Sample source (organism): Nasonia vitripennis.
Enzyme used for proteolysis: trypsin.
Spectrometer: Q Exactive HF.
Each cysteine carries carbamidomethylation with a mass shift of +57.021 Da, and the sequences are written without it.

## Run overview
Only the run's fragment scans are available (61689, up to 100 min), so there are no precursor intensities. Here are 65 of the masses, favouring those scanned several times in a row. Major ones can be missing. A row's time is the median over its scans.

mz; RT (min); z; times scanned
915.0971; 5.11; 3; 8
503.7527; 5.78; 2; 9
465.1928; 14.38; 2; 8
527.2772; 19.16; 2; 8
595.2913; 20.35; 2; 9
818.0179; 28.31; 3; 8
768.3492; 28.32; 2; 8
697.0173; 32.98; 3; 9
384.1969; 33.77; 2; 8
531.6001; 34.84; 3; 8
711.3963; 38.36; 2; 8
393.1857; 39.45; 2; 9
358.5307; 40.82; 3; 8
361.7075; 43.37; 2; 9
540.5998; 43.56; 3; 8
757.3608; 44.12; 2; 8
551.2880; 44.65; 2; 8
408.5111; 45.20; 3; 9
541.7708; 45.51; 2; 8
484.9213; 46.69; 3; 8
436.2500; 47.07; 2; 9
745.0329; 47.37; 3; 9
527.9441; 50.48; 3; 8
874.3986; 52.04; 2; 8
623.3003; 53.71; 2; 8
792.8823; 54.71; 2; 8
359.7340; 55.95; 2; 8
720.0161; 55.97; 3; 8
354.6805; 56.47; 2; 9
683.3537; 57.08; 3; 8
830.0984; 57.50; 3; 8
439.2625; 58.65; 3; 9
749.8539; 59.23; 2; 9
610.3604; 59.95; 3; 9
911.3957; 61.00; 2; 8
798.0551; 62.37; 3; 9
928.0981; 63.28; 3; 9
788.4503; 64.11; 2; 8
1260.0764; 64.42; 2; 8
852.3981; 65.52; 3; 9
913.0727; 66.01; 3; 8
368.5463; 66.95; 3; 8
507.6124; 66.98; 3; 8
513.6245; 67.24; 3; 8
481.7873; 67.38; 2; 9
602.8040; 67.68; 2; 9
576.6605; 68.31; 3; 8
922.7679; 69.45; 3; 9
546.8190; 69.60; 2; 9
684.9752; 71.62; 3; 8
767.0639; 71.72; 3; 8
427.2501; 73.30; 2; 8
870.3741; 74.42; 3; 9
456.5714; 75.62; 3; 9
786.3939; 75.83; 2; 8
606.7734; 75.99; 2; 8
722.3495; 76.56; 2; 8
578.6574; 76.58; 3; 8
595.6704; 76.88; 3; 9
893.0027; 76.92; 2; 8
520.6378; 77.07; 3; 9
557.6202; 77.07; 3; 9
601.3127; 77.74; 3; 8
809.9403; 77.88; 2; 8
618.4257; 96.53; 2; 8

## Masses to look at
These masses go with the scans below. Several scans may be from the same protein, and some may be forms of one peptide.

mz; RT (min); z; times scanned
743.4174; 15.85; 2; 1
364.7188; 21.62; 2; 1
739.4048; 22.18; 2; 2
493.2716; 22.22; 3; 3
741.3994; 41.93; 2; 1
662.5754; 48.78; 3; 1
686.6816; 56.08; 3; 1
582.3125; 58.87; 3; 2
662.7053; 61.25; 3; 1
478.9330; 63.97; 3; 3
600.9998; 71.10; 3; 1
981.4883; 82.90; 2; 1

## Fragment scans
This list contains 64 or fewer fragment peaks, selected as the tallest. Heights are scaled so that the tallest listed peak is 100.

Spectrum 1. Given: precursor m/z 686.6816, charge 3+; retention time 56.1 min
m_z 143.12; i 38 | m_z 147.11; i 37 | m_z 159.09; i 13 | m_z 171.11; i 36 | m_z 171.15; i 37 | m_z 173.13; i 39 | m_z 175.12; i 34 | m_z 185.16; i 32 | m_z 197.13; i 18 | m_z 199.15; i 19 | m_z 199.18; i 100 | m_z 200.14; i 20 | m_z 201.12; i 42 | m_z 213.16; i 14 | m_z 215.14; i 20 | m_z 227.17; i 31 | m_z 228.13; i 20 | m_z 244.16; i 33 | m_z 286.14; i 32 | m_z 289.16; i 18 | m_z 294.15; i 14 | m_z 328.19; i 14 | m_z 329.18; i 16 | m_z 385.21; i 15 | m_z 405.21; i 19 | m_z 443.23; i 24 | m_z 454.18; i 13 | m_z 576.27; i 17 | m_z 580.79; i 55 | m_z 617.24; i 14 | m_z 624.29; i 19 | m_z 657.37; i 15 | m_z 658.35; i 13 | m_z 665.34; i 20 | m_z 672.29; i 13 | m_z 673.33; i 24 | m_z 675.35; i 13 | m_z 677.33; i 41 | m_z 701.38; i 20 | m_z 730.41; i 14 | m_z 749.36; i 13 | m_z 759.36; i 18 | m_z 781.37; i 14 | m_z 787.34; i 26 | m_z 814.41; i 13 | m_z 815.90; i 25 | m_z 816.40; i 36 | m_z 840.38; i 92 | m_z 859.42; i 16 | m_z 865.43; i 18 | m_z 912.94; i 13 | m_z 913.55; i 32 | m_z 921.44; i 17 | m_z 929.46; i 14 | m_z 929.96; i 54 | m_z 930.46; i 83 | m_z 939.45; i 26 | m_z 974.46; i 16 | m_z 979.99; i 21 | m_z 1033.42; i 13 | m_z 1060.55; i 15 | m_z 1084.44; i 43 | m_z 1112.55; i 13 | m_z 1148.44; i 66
Peptide: VAVDLKSELEGFKTSCM[+15.9949]K
Match confidence: 90%
Matched peaks: 143.12 -> a2+; 147.11 -> y1+; 171.11 -> b2+; 294.15 -> y2+; 385.21 -> b4+; 454.18 -> y3+; 974.46 -> y8+; 979.99 -> y17++

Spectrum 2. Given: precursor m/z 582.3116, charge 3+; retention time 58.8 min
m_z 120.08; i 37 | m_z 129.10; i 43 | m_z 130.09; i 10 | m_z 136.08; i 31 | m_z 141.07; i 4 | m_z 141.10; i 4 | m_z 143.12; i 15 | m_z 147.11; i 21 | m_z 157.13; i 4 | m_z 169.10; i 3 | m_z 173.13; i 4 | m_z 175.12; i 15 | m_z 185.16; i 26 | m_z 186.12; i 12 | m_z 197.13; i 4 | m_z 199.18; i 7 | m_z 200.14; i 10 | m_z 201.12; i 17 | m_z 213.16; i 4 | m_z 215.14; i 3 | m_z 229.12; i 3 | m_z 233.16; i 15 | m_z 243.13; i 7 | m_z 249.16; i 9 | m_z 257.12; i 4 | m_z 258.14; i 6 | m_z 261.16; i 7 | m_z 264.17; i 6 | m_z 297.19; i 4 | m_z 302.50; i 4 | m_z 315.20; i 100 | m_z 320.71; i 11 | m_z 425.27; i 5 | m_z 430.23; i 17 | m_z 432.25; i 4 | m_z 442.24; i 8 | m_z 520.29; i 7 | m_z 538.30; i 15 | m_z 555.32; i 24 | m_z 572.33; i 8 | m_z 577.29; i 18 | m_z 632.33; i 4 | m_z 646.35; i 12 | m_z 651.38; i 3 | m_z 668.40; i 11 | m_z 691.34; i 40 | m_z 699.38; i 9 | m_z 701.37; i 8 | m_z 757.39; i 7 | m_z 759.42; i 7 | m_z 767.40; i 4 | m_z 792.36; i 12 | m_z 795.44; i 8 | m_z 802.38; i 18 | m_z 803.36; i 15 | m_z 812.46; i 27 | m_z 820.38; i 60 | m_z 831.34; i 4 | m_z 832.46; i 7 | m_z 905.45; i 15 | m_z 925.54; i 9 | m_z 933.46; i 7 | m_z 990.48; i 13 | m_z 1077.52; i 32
Peptide: GKQQLISGIENFDPAK
Match confidence: 99%
Matched peaks: 120.08 -> immonium F; 129.10 -> y1-H2O+; 130.09 -> y1-NH3+; 147.11 -> y1+; 169.10 -> b2-NH3+; 186.12 -> b2+; 200.14 -> y2-H2O+; 201.12 -> y2-NH3+; 215.14 -> internal-IE-CO; 243.13 -> internal-IE; 257.12 -> internal-QQ; 258.14 -> internal-ISG; 297.19 -> y3-H2O+; 315.20 -> y3+; 430.23 -> y4+; 442.24 -> b4+; 538.30 -> b5-NH3+; 555.32 -> b5+; 577.29 -> y5+; 651.38 -> b6-NH3+; 668.40 -> b6+; 691.34 -> y6+; 795.44 -> b8-NH3+; 803.36 -> y7-NH3+; 812.46 -> b8+; 820.38 -> y7+; 925.54 -> b9+; 933.46 -> y8+; 990.48 -> y9+; 1077.52 -> y10+

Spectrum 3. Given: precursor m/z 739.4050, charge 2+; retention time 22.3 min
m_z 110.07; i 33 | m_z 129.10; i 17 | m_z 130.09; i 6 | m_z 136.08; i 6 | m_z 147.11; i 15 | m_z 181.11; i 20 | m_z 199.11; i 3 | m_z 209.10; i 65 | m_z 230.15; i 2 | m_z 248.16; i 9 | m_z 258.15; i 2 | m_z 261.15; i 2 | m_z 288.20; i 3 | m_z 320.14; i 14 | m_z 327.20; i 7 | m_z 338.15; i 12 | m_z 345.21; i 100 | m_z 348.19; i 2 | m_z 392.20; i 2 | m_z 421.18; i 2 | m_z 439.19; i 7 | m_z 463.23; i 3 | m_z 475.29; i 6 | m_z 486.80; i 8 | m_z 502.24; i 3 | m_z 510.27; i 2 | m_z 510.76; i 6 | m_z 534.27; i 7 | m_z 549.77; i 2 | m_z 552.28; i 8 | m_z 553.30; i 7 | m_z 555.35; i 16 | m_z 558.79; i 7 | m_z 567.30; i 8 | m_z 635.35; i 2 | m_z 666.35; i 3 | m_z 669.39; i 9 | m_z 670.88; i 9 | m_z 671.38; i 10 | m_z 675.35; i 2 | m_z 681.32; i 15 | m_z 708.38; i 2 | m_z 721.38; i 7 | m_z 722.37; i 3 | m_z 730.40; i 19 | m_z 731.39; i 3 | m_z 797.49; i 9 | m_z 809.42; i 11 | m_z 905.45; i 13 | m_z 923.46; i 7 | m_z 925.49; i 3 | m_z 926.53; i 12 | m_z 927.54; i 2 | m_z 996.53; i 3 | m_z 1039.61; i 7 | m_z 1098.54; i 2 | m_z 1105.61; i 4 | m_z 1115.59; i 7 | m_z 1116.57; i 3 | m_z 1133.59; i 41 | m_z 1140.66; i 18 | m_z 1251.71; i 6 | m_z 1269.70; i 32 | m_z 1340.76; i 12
Peptide: HAETLEKNPLPTK
Match confidence: 99%
Matched peaks: 110.07 -> immonium H; 129.10 -> y1-H2O+; 130.09 -> y1-NH3+; 147.11 -> y1+; 181.11 -> a2+; 199.11 -> internal-PT; 209.10 -> b2+; 230.15 -> y2-H2O+; 248.16 -> y2+; 258.15 -> internal-EK; 320.14 -> b3-H2O+; 327.20 -> y3-H2O+; 338.15 -> b3+; 345.21 -> y3+; 421.18 -> b4-H2O+; 439.19 -> b4+; 502.24 -> b9-NH3++; 510.76 -> b9++; 534.27 -> b5-H2O+; 552.28 -> b5+; 555.35 -> y5+; 558.79 -> b10-NH3++; 567.30 -> b10++; 635.35 -> y11++; 666.35 -> b12++; 669.39 -> y6+; 670.88 -> y12++; 671.38 -> y12++ iso1; 681.32 -> b6+; 730.40 -> p-H2O++; 797.49 -> y7+; 809.42 -> b7+; 905.45 -> b8-H2O+; 923.46 -> b8+; 926.53 -> y8+; 1039.61 -> y9+; 1115.59 -> b10-H2O+; 1116.57 -> b10-NH3+; 1133.59 -> b10+; 1140.66 -> y10+; 1251.71 -> y11-H2O+; 1269.70 -> y11+; 1340.76 -> y12+

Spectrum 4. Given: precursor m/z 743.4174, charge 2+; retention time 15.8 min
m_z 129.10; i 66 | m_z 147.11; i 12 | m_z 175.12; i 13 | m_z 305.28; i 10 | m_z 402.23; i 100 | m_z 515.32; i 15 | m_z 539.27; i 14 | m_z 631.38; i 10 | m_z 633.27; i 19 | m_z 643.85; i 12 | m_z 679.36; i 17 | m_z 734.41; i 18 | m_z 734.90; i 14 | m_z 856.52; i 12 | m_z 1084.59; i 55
Peptide: KAETAEKNVLPSAK
Match confidence: 90%
Matched peaks: 129.10 -> y1-H2O+; 147.11 -> y1+; 402.23 -> y4+; 643.85 -> y12++; 679.36 -> y13++; 734.41 -> p-H2O++; 734.90 -> p-NH3++; 856.52 -> y8+; 1084.59 -> b10+

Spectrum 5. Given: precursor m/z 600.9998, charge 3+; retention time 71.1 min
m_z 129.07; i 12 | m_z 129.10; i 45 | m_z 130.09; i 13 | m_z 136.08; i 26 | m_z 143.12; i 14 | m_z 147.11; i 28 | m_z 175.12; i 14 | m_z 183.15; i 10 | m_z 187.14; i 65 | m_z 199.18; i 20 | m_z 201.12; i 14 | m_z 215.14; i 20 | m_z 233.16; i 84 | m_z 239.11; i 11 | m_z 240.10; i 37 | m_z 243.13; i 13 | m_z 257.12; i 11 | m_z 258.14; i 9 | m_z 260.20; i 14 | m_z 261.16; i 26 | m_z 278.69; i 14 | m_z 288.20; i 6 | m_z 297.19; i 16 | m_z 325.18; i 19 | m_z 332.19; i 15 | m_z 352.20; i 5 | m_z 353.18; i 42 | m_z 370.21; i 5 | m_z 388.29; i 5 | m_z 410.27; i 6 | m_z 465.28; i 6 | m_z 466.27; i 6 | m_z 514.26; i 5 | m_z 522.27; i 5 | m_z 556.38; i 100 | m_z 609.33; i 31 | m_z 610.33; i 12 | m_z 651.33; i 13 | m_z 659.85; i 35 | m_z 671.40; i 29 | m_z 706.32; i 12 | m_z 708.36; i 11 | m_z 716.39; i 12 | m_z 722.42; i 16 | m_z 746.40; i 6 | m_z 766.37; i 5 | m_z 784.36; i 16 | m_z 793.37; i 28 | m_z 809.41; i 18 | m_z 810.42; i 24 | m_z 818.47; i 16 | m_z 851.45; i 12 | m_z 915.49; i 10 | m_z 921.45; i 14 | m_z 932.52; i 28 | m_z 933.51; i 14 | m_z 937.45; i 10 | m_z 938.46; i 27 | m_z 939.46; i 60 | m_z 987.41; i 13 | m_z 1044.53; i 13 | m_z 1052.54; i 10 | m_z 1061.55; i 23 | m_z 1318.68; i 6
Peptide: QQLISGIENFDPAKLK
Match confidence: 99%
Matched peaks: 129.10 -> y1-H2O+; 130.09 -> y1-NH3+; 147.11 -> y1+; 201.12 -> internal-IS; 215.14 -> internal-IE-CO; 239.11 -> b2-H2O+; 240.10 -> b2-NH3+; 243.13 -> internal-IE; 257.12 -> b2+; 258.14 -> internal-ISG; 260.20 -> y2+; 278.69 -> y5++; 297.19 -> internal-PAK; 352.20 -> b3-H2O+; 353.18 -> b3-NH3+; 370.21 -> b3+; 388.29 -> y3+; 410.27 -> internal-PAKL; 465.28 -> b4-H2O+; 466.27 -> b4-NH3+; 522.27 -> y9-H2O++; 556.38 -> y5+; 609.33 -> b6-H2O+; 651.33 -> y12-NH3++; 659.85 -> y12++; 671.40 -> y6+; 716.39 -> y13++; 722.42 -> b7-H2O+; 818.47 -> y7+; 851.45 -> b8-H2O+; 915.49 -> y8-NH3+; 932.52 -> y8+; 1044.53 -> y9-NH3+; 1061.55 -> y9+; 1318.68 -> y12+

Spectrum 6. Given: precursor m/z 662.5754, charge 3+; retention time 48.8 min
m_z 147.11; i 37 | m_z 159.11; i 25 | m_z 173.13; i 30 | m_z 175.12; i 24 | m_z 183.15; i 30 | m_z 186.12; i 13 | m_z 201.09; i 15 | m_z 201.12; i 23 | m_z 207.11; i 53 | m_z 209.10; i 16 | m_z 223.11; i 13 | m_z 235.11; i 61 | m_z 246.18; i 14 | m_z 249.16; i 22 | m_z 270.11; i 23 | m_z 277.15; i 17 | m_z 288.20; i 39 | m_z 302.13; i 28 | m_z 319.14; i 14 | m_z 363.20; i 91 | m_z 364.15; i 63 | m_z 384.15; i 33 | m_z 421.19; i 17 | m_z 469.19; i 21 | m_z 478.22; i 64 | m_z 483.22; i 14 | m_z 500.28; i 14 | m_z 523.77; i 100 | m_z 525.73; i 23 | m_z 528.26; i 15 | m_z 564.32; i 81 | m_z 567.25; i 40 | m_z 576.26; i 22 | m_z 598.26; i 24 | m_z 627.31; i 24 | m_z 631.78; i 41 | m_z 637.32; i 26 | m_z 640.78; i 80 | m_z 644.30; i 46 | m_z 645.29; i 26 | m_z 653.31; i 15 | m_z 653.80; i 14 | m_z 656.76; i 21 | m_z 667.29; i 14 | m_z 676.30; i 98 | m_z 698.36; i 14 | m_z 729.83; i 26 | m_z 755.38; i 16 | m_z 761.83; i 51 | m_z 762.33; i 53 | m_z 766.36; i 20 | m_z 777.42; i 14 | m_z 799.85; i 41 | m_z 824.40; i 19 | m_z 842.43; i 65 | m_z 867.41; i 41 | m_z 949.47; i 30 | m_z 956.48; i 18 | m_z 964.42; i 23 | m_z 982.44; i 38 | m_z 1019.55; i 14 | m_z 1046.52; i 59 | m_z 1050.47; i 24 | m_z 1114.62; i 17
Peptide: no confident match
Seems to contain ions of: LNHYVAGSYDTEEDFVK, 3+, precursor 662.97. Ions: 147.11 -> y1+; 246.18 -> y2+; 528.26 -> b4+; 637.32 -> y5+; 698.36 -> b6+; 766.36 -> y6+; 867.41 -> y7+; 982.44 -> y8+

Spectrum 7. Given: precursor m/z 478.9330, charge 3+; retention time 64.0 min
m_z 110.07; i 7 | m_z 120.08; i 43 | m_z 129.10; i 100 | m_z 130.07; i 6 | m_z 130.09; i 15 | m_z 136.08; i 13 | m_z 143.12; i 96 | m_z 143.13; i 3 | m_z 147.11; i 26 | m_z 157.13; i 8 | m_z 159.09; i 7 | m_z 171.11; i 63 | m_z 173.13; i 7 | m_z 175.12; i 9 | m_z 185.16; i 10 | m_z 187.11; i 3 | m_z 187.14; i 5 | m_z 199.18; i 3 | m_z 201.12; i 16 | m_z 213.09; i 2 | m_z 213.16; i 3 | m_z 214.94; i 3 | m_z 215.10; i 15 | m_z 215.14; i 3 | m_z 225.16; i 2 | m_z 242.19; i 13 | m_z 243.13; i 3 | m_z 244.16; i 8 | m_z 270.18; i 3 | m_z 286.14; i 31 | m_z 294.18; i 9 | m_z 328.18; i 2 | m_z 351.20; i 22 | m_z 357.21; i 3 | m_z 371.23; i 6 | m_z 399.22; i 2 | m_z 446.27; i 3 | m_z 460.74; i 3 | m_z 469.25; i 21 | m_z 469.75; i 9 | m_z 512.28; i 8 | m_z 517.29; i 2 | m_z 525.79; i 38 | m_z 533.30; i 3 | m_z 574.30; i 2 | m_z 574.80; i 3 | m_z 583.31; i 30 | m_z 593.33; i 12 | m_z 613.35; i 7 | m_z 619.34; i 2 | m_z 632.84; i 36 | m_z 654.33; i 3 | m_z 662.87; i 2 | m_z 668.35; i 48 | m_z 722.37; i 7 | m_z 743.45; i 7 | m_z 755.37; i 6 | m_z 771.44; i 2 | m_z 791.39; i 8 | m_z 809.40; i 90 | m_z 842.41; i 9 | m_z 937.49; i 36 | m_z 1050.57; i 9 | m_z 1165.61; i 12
Relative to scan 1, this peptide measures about 623.25 Da lighter. Shared peaks include that scan's b2+ and y1+. Shifted by that mass, divided by the ion's charge: that scan's y8+ to 351.20 (y3+ here), y17++ to 668.35 (y12++ here).
Peptide: VAVDLKSELEGFK
Match confidence: 99%
Matched peaks: 120.08 -> immonium F; 129.10 -> y1-H2O+; 130.09 -> y1-NH3+; 143.12 -> a2+; 147.11 -> y1+; 171.11 -> b2+; 187.11 -> internal-VD-CO; 215.10 -> internal-VD; 215.14 -> internal-EL-CO; 242.19 -> a3+; 243.13 -> internal-EL; 270.18 -> b3+; 286.14 -> internal-AVD; 294.18 -> y2+; 328.18 -> internal-VDL; 351.20 -> y3+; 357.21 -> b7++; 399.22 -> internal-AVDL; 460.74 -> y8-NH3++; 469.25 -> y8++; 517.29 -> y9-NH3++; 525.79 -> y9++; 574.30 -> y10-H2O++; 574.80 -> y10-NH3++; 583.31 -> y10++; 593.33 -> y5+; 632.84 -> y11++; 668.35 -> y12++; 722.37 -> y6+; 791.39 -> y7-H2O+; 809.40 -> y7+; 937.49 -> y8+; 1050.57 -> y9+; 1165.61 -> y10+

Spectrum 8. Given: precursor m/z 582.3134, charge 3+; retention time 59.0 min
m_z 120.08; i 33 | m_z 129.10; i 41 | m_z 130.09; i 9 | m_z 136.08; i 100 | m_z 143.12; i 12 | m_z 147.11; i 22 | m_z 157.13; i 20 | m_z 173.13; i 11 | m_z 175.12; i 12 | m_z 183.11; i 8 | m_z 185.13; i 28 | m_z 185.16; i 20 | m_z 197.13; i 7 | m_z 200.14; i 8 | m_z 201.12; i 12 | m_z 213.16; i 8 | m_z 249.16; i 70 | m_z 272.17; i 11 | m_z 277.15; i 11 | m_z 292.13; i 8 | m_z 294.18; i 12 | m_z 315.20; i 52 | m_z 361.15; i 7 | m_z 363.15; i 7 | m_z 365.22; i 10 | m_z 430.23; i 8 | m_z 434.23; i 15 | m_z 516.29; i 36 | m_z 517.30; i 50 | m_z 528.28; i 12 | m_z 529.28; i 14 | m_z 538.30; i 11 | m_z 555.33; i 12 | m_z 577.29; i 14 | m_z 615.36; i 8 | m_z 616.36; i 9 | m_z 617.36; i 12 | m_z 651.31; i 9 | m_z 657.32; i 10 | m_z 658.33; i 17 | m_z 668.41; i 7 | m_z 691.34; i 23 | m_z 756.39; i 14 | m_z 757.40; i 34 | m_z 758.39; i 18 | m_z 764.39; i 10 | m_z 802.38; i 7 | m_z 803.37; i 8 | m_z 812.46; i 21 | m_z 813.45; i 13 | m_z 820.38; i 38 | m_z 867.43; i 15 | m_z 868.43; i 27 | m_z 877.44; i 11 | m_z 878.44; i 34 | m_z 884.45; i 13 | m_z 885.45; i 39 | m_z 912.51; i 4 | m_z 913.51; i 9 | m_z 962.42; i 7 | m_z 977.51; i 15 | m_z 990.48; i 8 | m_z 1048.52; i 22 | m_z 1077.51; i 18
The same precursor as scan 2 and at about the same time. The peaks in common include that scan's y1+, y3+, y4+, y5+, y6+, y7+, y9+ and y10+.
Peptide: GKQQLISGIENFDPAK
Match confidence: 99%
Matched peaks: 120.08 -> immonium F; 129.10 -> y1-H2O+; 130.09 -> y1-NH3+; 147.11 -> y1+; 200.14 -> y2-H2O+; 201.12 -> y2-NH3+; 315.20 -> y3+; 430.23 -> y4+; 538.30 -> b5-NH3+; 555.33 -> b5+; 577.29 -> y5+; 668.41 -> b6+; 691.34 -> y6+; 764.39 -> b14++; 802.38 -> y7-H2O+; 812.46 -> b8+; 820.38 -> y7+; 990.48 -> y9+; 1077.51 -> y10+

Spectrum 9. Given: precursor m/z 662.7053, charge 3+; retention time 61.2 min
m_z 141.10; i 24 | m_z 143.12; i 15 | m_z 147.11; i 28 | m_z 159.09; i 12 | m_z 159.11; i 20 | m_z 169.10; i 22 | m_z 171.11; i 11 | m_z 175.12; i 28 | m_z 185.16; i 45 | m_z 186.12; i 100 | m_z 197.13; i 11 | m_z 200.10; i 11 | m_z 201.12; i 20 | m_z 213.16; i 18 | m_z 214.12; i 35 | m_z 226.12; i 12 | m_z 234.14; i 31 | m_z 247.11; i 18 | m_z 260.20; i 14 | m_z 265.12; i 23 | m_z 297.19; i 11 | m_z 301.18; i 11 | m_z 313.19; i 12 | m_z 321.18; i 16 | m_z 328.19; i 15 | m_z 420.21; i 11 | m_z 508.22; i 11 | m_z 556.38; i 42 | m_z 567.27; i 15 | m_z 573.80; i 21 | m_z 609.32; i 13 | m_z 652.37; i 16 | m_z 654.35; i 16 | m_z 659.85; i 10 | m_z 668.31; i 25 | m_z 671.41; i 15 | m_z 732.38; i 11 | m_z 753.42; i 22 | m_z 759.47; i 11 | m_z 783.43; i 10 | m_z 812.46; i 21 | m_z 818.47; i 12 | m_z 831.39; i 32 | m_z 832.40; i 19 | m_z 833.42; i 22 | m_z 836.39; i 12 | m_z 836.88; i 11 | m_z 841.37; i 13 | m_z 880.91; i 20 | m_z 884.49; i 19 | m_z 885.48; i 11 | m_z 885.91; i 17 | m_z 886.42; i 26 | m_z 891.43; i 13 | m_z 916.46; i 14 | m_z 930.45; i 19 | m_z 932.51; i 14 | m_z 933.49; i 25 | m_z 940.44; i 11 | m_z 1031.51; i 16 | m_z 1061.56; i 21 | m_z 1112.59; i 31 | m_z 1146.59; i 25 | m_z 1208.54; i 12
Relative to scan 5, this peptide measures about 185.12 Da heavier. Shared peaks include that scan's y1+, y2+, y5+, y6+, y7+, y9+ and y12++.
Peptide: GKQQLISGIENFDPAKLK
Match confidence: 99%
Matched peaks: 147.11 -> y1+; 169.10 -> b2-NH3+; 186.12 -> b2+; 260.20 -> y2+; 297.19 -> internal-PAK; 556.38 -> y5+; 659.85 -> y12++; 671.41 -> y6+; 812.46 -> b8+; 818.47 -> y7+; 1061.56 -> y9+
Further peaks fit a co-eluting peptide: NVVGYDKDYVYTFADSK, 3+, precursor 661.98. Ions: 214.12 -> b2+; 234.14 -> y2+; 313.19 -> b3+; 420.21 -> y4+; 567.27 -> y5+; 831.39 -> y7+; 930.45 -> y8+; 1208.54 -> y10+

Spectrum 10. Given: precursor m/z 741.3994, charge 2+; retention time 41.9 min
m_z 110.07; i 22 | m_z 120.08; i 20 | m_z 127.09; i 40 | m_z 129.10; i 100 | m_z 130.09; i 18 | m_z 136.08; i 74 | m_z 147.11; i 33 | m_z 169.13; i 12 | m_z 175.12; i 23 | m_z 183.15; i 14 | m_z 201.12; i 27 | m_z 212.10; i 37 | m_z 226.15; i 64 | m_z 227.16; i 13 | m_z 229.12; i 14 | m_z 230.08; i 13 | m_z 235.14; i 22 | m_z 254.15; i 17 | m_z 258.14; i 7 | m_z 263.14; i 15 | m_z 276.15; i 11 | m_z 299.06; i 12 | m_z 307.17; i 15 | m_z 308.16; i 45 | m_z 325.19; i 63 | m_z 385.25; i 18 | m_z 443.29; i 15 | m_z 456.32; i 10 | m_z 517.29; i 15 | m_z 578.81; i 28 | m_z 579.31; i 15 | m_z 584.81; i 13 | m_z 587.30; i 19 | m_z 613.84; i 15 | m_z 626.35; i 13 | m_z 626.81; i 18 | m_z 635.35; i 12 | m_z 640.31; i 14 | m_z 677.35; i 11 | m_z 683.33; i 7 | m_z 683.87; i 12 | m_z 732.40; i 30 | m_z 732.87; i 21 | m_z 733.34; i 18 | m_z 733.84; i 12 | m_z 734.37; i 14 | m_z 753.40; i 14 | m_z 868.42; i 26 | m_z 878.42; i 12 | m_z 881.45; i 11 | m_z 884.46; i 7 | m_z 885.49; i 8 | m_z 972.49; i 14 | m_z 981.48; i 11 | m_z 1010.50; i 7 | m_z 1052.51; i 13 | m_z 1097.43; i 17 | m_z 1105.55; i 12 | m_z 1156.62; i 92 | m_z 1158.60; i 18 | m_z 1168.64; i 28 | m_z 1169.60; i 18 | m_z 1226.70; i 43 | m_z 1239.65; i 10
Peptide: NPLPDKDAILQEK picked at isotope +1
Match confidence: 90%
Matched peaks: 129.10 -> y1-H2O+; 130.09 -> y1-NH3+; 147.11 -> y1+; 212.10 -> b2+; 258.14 -> y2-H2O+; 276.15 -> y2+; 307.17 -> b3-H2O+; 308.16 -> b3-NH3+; 325.19 -> b3+; 517.29 -> y4+; 578.81 -> y10++; 626.35 -> y11-H2O++; 635.35 -> y11++; 683.87 -> y12++; 732.40 -> p-NH3++; 1156.62 -> y10+

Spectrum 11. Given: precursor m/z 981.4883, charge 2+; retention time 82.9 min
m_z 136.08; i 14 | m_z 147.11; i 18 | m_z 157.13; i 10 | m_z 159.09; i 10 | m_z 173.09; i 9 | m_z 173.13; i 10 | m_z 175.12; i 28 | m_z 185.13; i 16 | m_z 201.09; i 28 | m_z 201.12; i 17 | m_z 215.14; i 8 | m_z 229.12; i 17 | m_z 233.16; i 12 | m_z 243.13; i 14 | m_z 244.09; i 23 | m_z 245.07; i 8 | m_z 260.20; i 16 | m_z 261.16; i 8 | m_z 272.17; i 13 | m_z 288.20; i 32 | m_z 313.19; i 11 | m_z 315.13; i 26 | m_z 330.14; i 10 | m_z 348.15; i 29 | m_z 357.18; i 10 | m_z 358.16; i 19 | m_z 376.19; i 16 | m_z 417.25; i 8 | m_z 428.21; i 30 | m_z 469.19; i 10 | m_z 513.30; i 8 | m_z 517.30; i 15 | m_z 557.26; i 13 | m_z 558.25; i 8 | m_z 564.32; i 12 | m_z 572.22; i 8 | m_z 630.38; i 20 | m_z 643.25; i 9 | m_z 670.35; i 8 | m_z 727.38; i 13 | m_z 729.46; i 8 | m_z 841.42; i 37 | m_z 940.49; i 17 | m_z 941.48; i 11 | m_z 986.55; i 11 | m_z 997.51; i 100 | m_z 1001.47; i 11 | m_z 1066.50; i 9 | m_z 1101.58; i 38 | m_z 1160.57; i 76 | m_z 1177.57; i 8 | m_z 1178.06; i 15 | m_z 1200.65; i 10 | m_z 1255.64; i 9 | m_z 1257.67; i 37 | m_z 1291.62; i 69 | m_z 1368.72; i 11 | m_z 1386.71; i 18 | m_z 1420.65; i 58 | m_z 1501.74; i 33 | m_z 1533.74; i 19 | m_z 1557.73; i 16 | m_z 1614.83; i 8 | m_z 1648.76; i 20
Peptide: EAFLDEGVDEQVLQELK
Match confidence: 99%
Matched peaks: 147.11 -> y1+; 173.09 -> a2+; 201.09 -> b2+; 260.20 -> y2+; 330.14 -> b3-H2O+; 348.15 -> b3+; 357.18 -> internal-EQV; 358.16 -> internal-LDE; 376.19 -> internal-FLD; 517.30 -> y4+; 558.25 -> b5-H2O+; 630.38 -> y5+; 729.46 -> y6+; 986.55 -> y8+; 1101.58 -> y9+; 1200.65 -> y10+; 1257.67 -> y11+; 1386.71 -> y12+; 1501.74 -> y13+; 1614.83 -> y14+
Further peaks fit a co-eluting peptide: IAQDLEMYGVNYFEIR, 2+, precursor 980.98. Ions: 175.12 -> y1+; 185.13 -> b2+; 288.20 -> y2+; 313.19 -> b3+; 428.21 -> b4+; 564.32 -> y4+; 727.38 -> y5+; 841.42 -> y6+; 940.49 -> y7+; 997.51 -> y8+; 1160.57 -> y9+; 1291.62 -> y10+; 1420.65 -> y11+; 1533.74 -> y12+; 1648.76 -> y13+

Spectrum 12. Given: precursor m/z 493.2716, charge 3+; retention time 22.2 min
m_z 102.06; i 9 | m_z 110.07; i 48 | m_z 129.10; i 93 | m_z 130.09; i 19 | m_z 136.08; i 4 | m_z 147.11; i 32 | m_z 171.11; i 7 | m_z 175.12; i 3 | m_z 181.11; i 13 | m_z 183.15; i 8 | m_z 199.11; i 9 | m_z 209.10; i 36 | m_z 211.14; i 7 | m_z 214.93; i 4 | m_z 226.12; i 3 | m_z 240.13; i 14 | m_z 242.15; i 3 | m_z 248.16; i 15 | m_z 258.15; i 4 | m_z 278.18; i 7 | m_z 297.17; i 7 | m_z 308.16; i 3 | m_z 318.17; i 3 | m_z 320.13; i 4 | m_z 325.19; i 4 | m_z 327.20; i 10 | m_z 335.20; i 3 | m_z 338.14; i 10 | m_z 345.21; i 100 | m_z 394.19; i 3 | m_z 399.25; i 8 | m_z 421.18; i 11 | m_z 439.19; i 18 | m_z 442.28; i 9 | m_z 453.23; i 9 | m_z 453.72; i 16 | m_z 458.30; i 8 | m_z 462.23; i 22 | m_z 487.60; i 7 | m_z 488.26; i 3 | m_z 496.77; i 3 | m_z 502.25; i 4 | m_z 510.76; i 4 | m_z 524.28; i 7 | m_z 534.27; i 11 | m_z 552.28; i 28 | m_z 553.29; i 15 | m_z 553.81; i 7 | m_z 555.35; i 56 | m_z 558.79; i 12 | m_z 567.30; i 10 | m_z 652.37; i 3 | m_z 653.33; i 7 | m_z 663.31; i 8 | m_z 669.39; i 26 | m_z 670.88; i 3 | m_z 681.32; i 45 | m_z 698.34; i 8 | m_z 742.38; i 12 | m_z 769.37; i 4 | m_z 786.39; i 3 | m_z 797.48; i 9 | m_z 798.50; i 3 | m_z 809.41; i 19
Same neutral mass as scan 3, at another charge and at about the same time. Shared peaks include that scan's b10++, y1+, y2+, y3+, y5+, y6+, y7+ and y12++.
Peptide: HAETLEKNPLPTK
Match confidence: 99%
Matched peaks: 102.06 -> immonium E; 110.07 -> immonium H; 129.10 -> y1-H2O+; 130.09 -> y1-NH3+; 147.11 -> y1+; 171.11 -> internal-PT-CO; 181.11 -> a2+; 183.15 -> internal-PL-CO; 199.11 -> internal-PT; 209.10 -> b2+; 211.14 -> internal-PL; 240.13 -> internal-EK-H2O; 248.16 -> y2+; 258.15 -> internal-EK; 278.18 -> y5++; 320.13 -> b3-H2O+; 325.19 -> internal-NPL; 327.20 -> y3-H2O+; 335.20 -> y6++; 338.14 -> b3+; 345.21 -> y3+; 399.25 -> y7++; 421.18 -> b4-H2O+; 439.19 -> b4+; 453.23 -> b8-H2O++; 453.72 -> b8-NH3++; 458.30 -> y4+; 462.23 -> b8++; 487.60 -> p-NH3+++; 502.25 -> b9-NH3++; 510.76 -> b9++; 524.28 -> a5+; 534.27 -> b5-H2O+; 552.28 -> b5+; 555.35 -> y5+; 558.79 -> b10-NH3++; 567.30 -> b10++; 652.37 -> y6-NH3+; 663.31 -> b6-H2O+; 669.39 -> y6+; 670.88 -> y12++; 681.32 -> b6+; 797.48 -> y7+; 809.41 -> b7+

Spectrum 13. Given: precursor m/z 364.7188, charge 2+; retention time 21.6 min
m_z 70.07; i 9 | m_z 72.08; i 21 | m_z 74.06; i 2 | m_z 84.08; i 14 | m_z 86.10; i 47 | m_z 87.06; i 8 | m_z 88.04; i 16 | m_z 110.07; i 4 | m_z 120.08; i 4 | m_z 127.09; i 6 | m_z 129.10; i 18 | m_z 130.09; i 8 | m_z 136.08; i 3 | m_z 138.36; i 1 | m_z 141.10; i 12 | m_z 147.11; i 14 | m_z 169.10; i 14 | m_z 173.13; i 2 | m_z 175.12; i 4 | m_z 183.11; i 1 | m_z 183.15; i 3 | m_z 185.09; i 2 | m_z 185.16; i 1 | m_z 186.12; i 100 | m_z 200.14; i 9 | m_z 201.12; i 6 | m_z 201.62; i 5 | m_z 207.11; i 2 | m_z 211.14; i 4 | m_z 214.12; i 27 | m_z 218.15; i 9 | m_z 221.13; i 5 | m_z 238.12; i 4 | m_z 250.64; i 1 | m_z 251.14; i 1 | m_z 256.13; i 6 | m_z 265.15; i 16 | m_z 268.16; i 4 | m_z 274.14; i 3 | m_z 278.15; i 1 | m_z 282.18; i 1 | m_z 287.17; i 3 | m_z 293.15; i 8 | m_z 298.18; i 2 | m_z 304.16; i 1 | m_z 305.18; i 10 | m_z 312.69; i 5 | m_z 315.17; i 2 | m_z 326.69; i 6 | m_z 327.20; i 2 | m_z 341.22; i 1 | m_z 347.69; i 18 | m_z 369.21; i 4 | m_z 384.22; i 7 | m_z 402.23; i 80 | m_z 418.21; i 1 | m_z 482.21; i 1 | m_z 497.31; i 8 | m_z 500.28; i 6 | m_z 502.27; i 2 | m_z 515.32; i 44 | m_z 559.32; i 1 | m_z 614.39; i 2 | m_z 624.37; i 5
Against scan 4, the neutral mass is about 757.40 Da lighter. The peaks in common include scan 4's y1+ and y4+. Shifted by that mass: that scan's b10+ to 327.20 (b3+ here).
Peptide: NVLPSAK
Match confidence: 99%
Matched peaks: 70.07 -> immonium P; 72.08 -> immonium V; 84.08 -> immonium K-NH3; 86.10 -> immonium L/I; 87.06 -> a1+; 129.10 -> y1-H2O+; 130.09 -> y1-NH3+; 147.11 -> y1+; 183.15 -> internal-LP-CO; 185.09 -> internal-PS; 186.12 -> a2+; 200.14 -> y2-H2O+; 201.12 -> y2-NH3+; 201.62 -> y4++; 211.14 -> internal-LP; 214.12 -> b2+; 218.15 -> y2+; 238.12 -> internal-PSA-H2O; 256.13 -> internal-PSA; 287.17 -> y3-H2O+; 298.18 -> internal-LPS; 305.18 -> y3+; 327.20 -> b3+; 369.21 -> internal-LPSA; 384.22 -> y4-H2O+; 402.23 -> y4+; 497.31 -> y5-H2O+; 515.32 -> y5+; 614.39 -> y6+

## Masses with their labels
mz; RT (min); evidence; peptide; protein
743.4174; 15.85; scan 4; KAETAEKNVLPSAK; Thymosin beta (A0A7M7G5R1)
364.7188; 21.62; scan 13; NVLPSAK; Thymosin beta (A0A7M7G5R1)
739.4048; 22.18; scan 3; HAETLEKNPLPTK; Thymosin beta (A0A7M7G5R1)
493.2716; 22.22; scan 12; HAETLEKNPLPTK; Thymosin beta (A0A7M7G5R1)
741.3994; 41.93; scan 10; NPLPDKDAILQEK picked at isotope +1; Thymosin beta (A0A7M7G5R1)
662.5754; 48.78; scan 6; unlabelled; -
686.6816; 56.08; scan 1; VAVDLKSELEGFKTSCM[+15.9949]K; Thymosin beta (A0A7M7G5R1)
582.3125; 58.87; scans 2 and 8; GKQQLISGIENFDPAK; Thymosin beta (A0A7M7G5R1)
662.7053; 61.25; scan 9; GKQQLISGIENFDPAKLK; Thymosin beta (A0A7M7G5R1)
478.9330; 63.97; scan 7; VAVDLKSELEGFK; Thymosin beta (A0A7M7G5R1)
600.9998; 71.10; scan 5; QQLISGIENFDPAKLK; Thymosin beta (A0A7M7G5R1)
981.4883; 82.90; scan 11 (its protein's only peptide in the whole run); EAFLDEGVDEQVLQELK; Transcription initiation factor IIA subunit 1 (A0A7M7QD14) (rests on one peptide)

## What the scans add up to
- Scans 1, 2, 3, 4, 5, 7, 8, 9, 10, 12 and 13: 9 peptides of Thymosin beta (100113623, A0A7M7G5R1). These scans cover residues 15-46 and 78-121 of its 131 residues.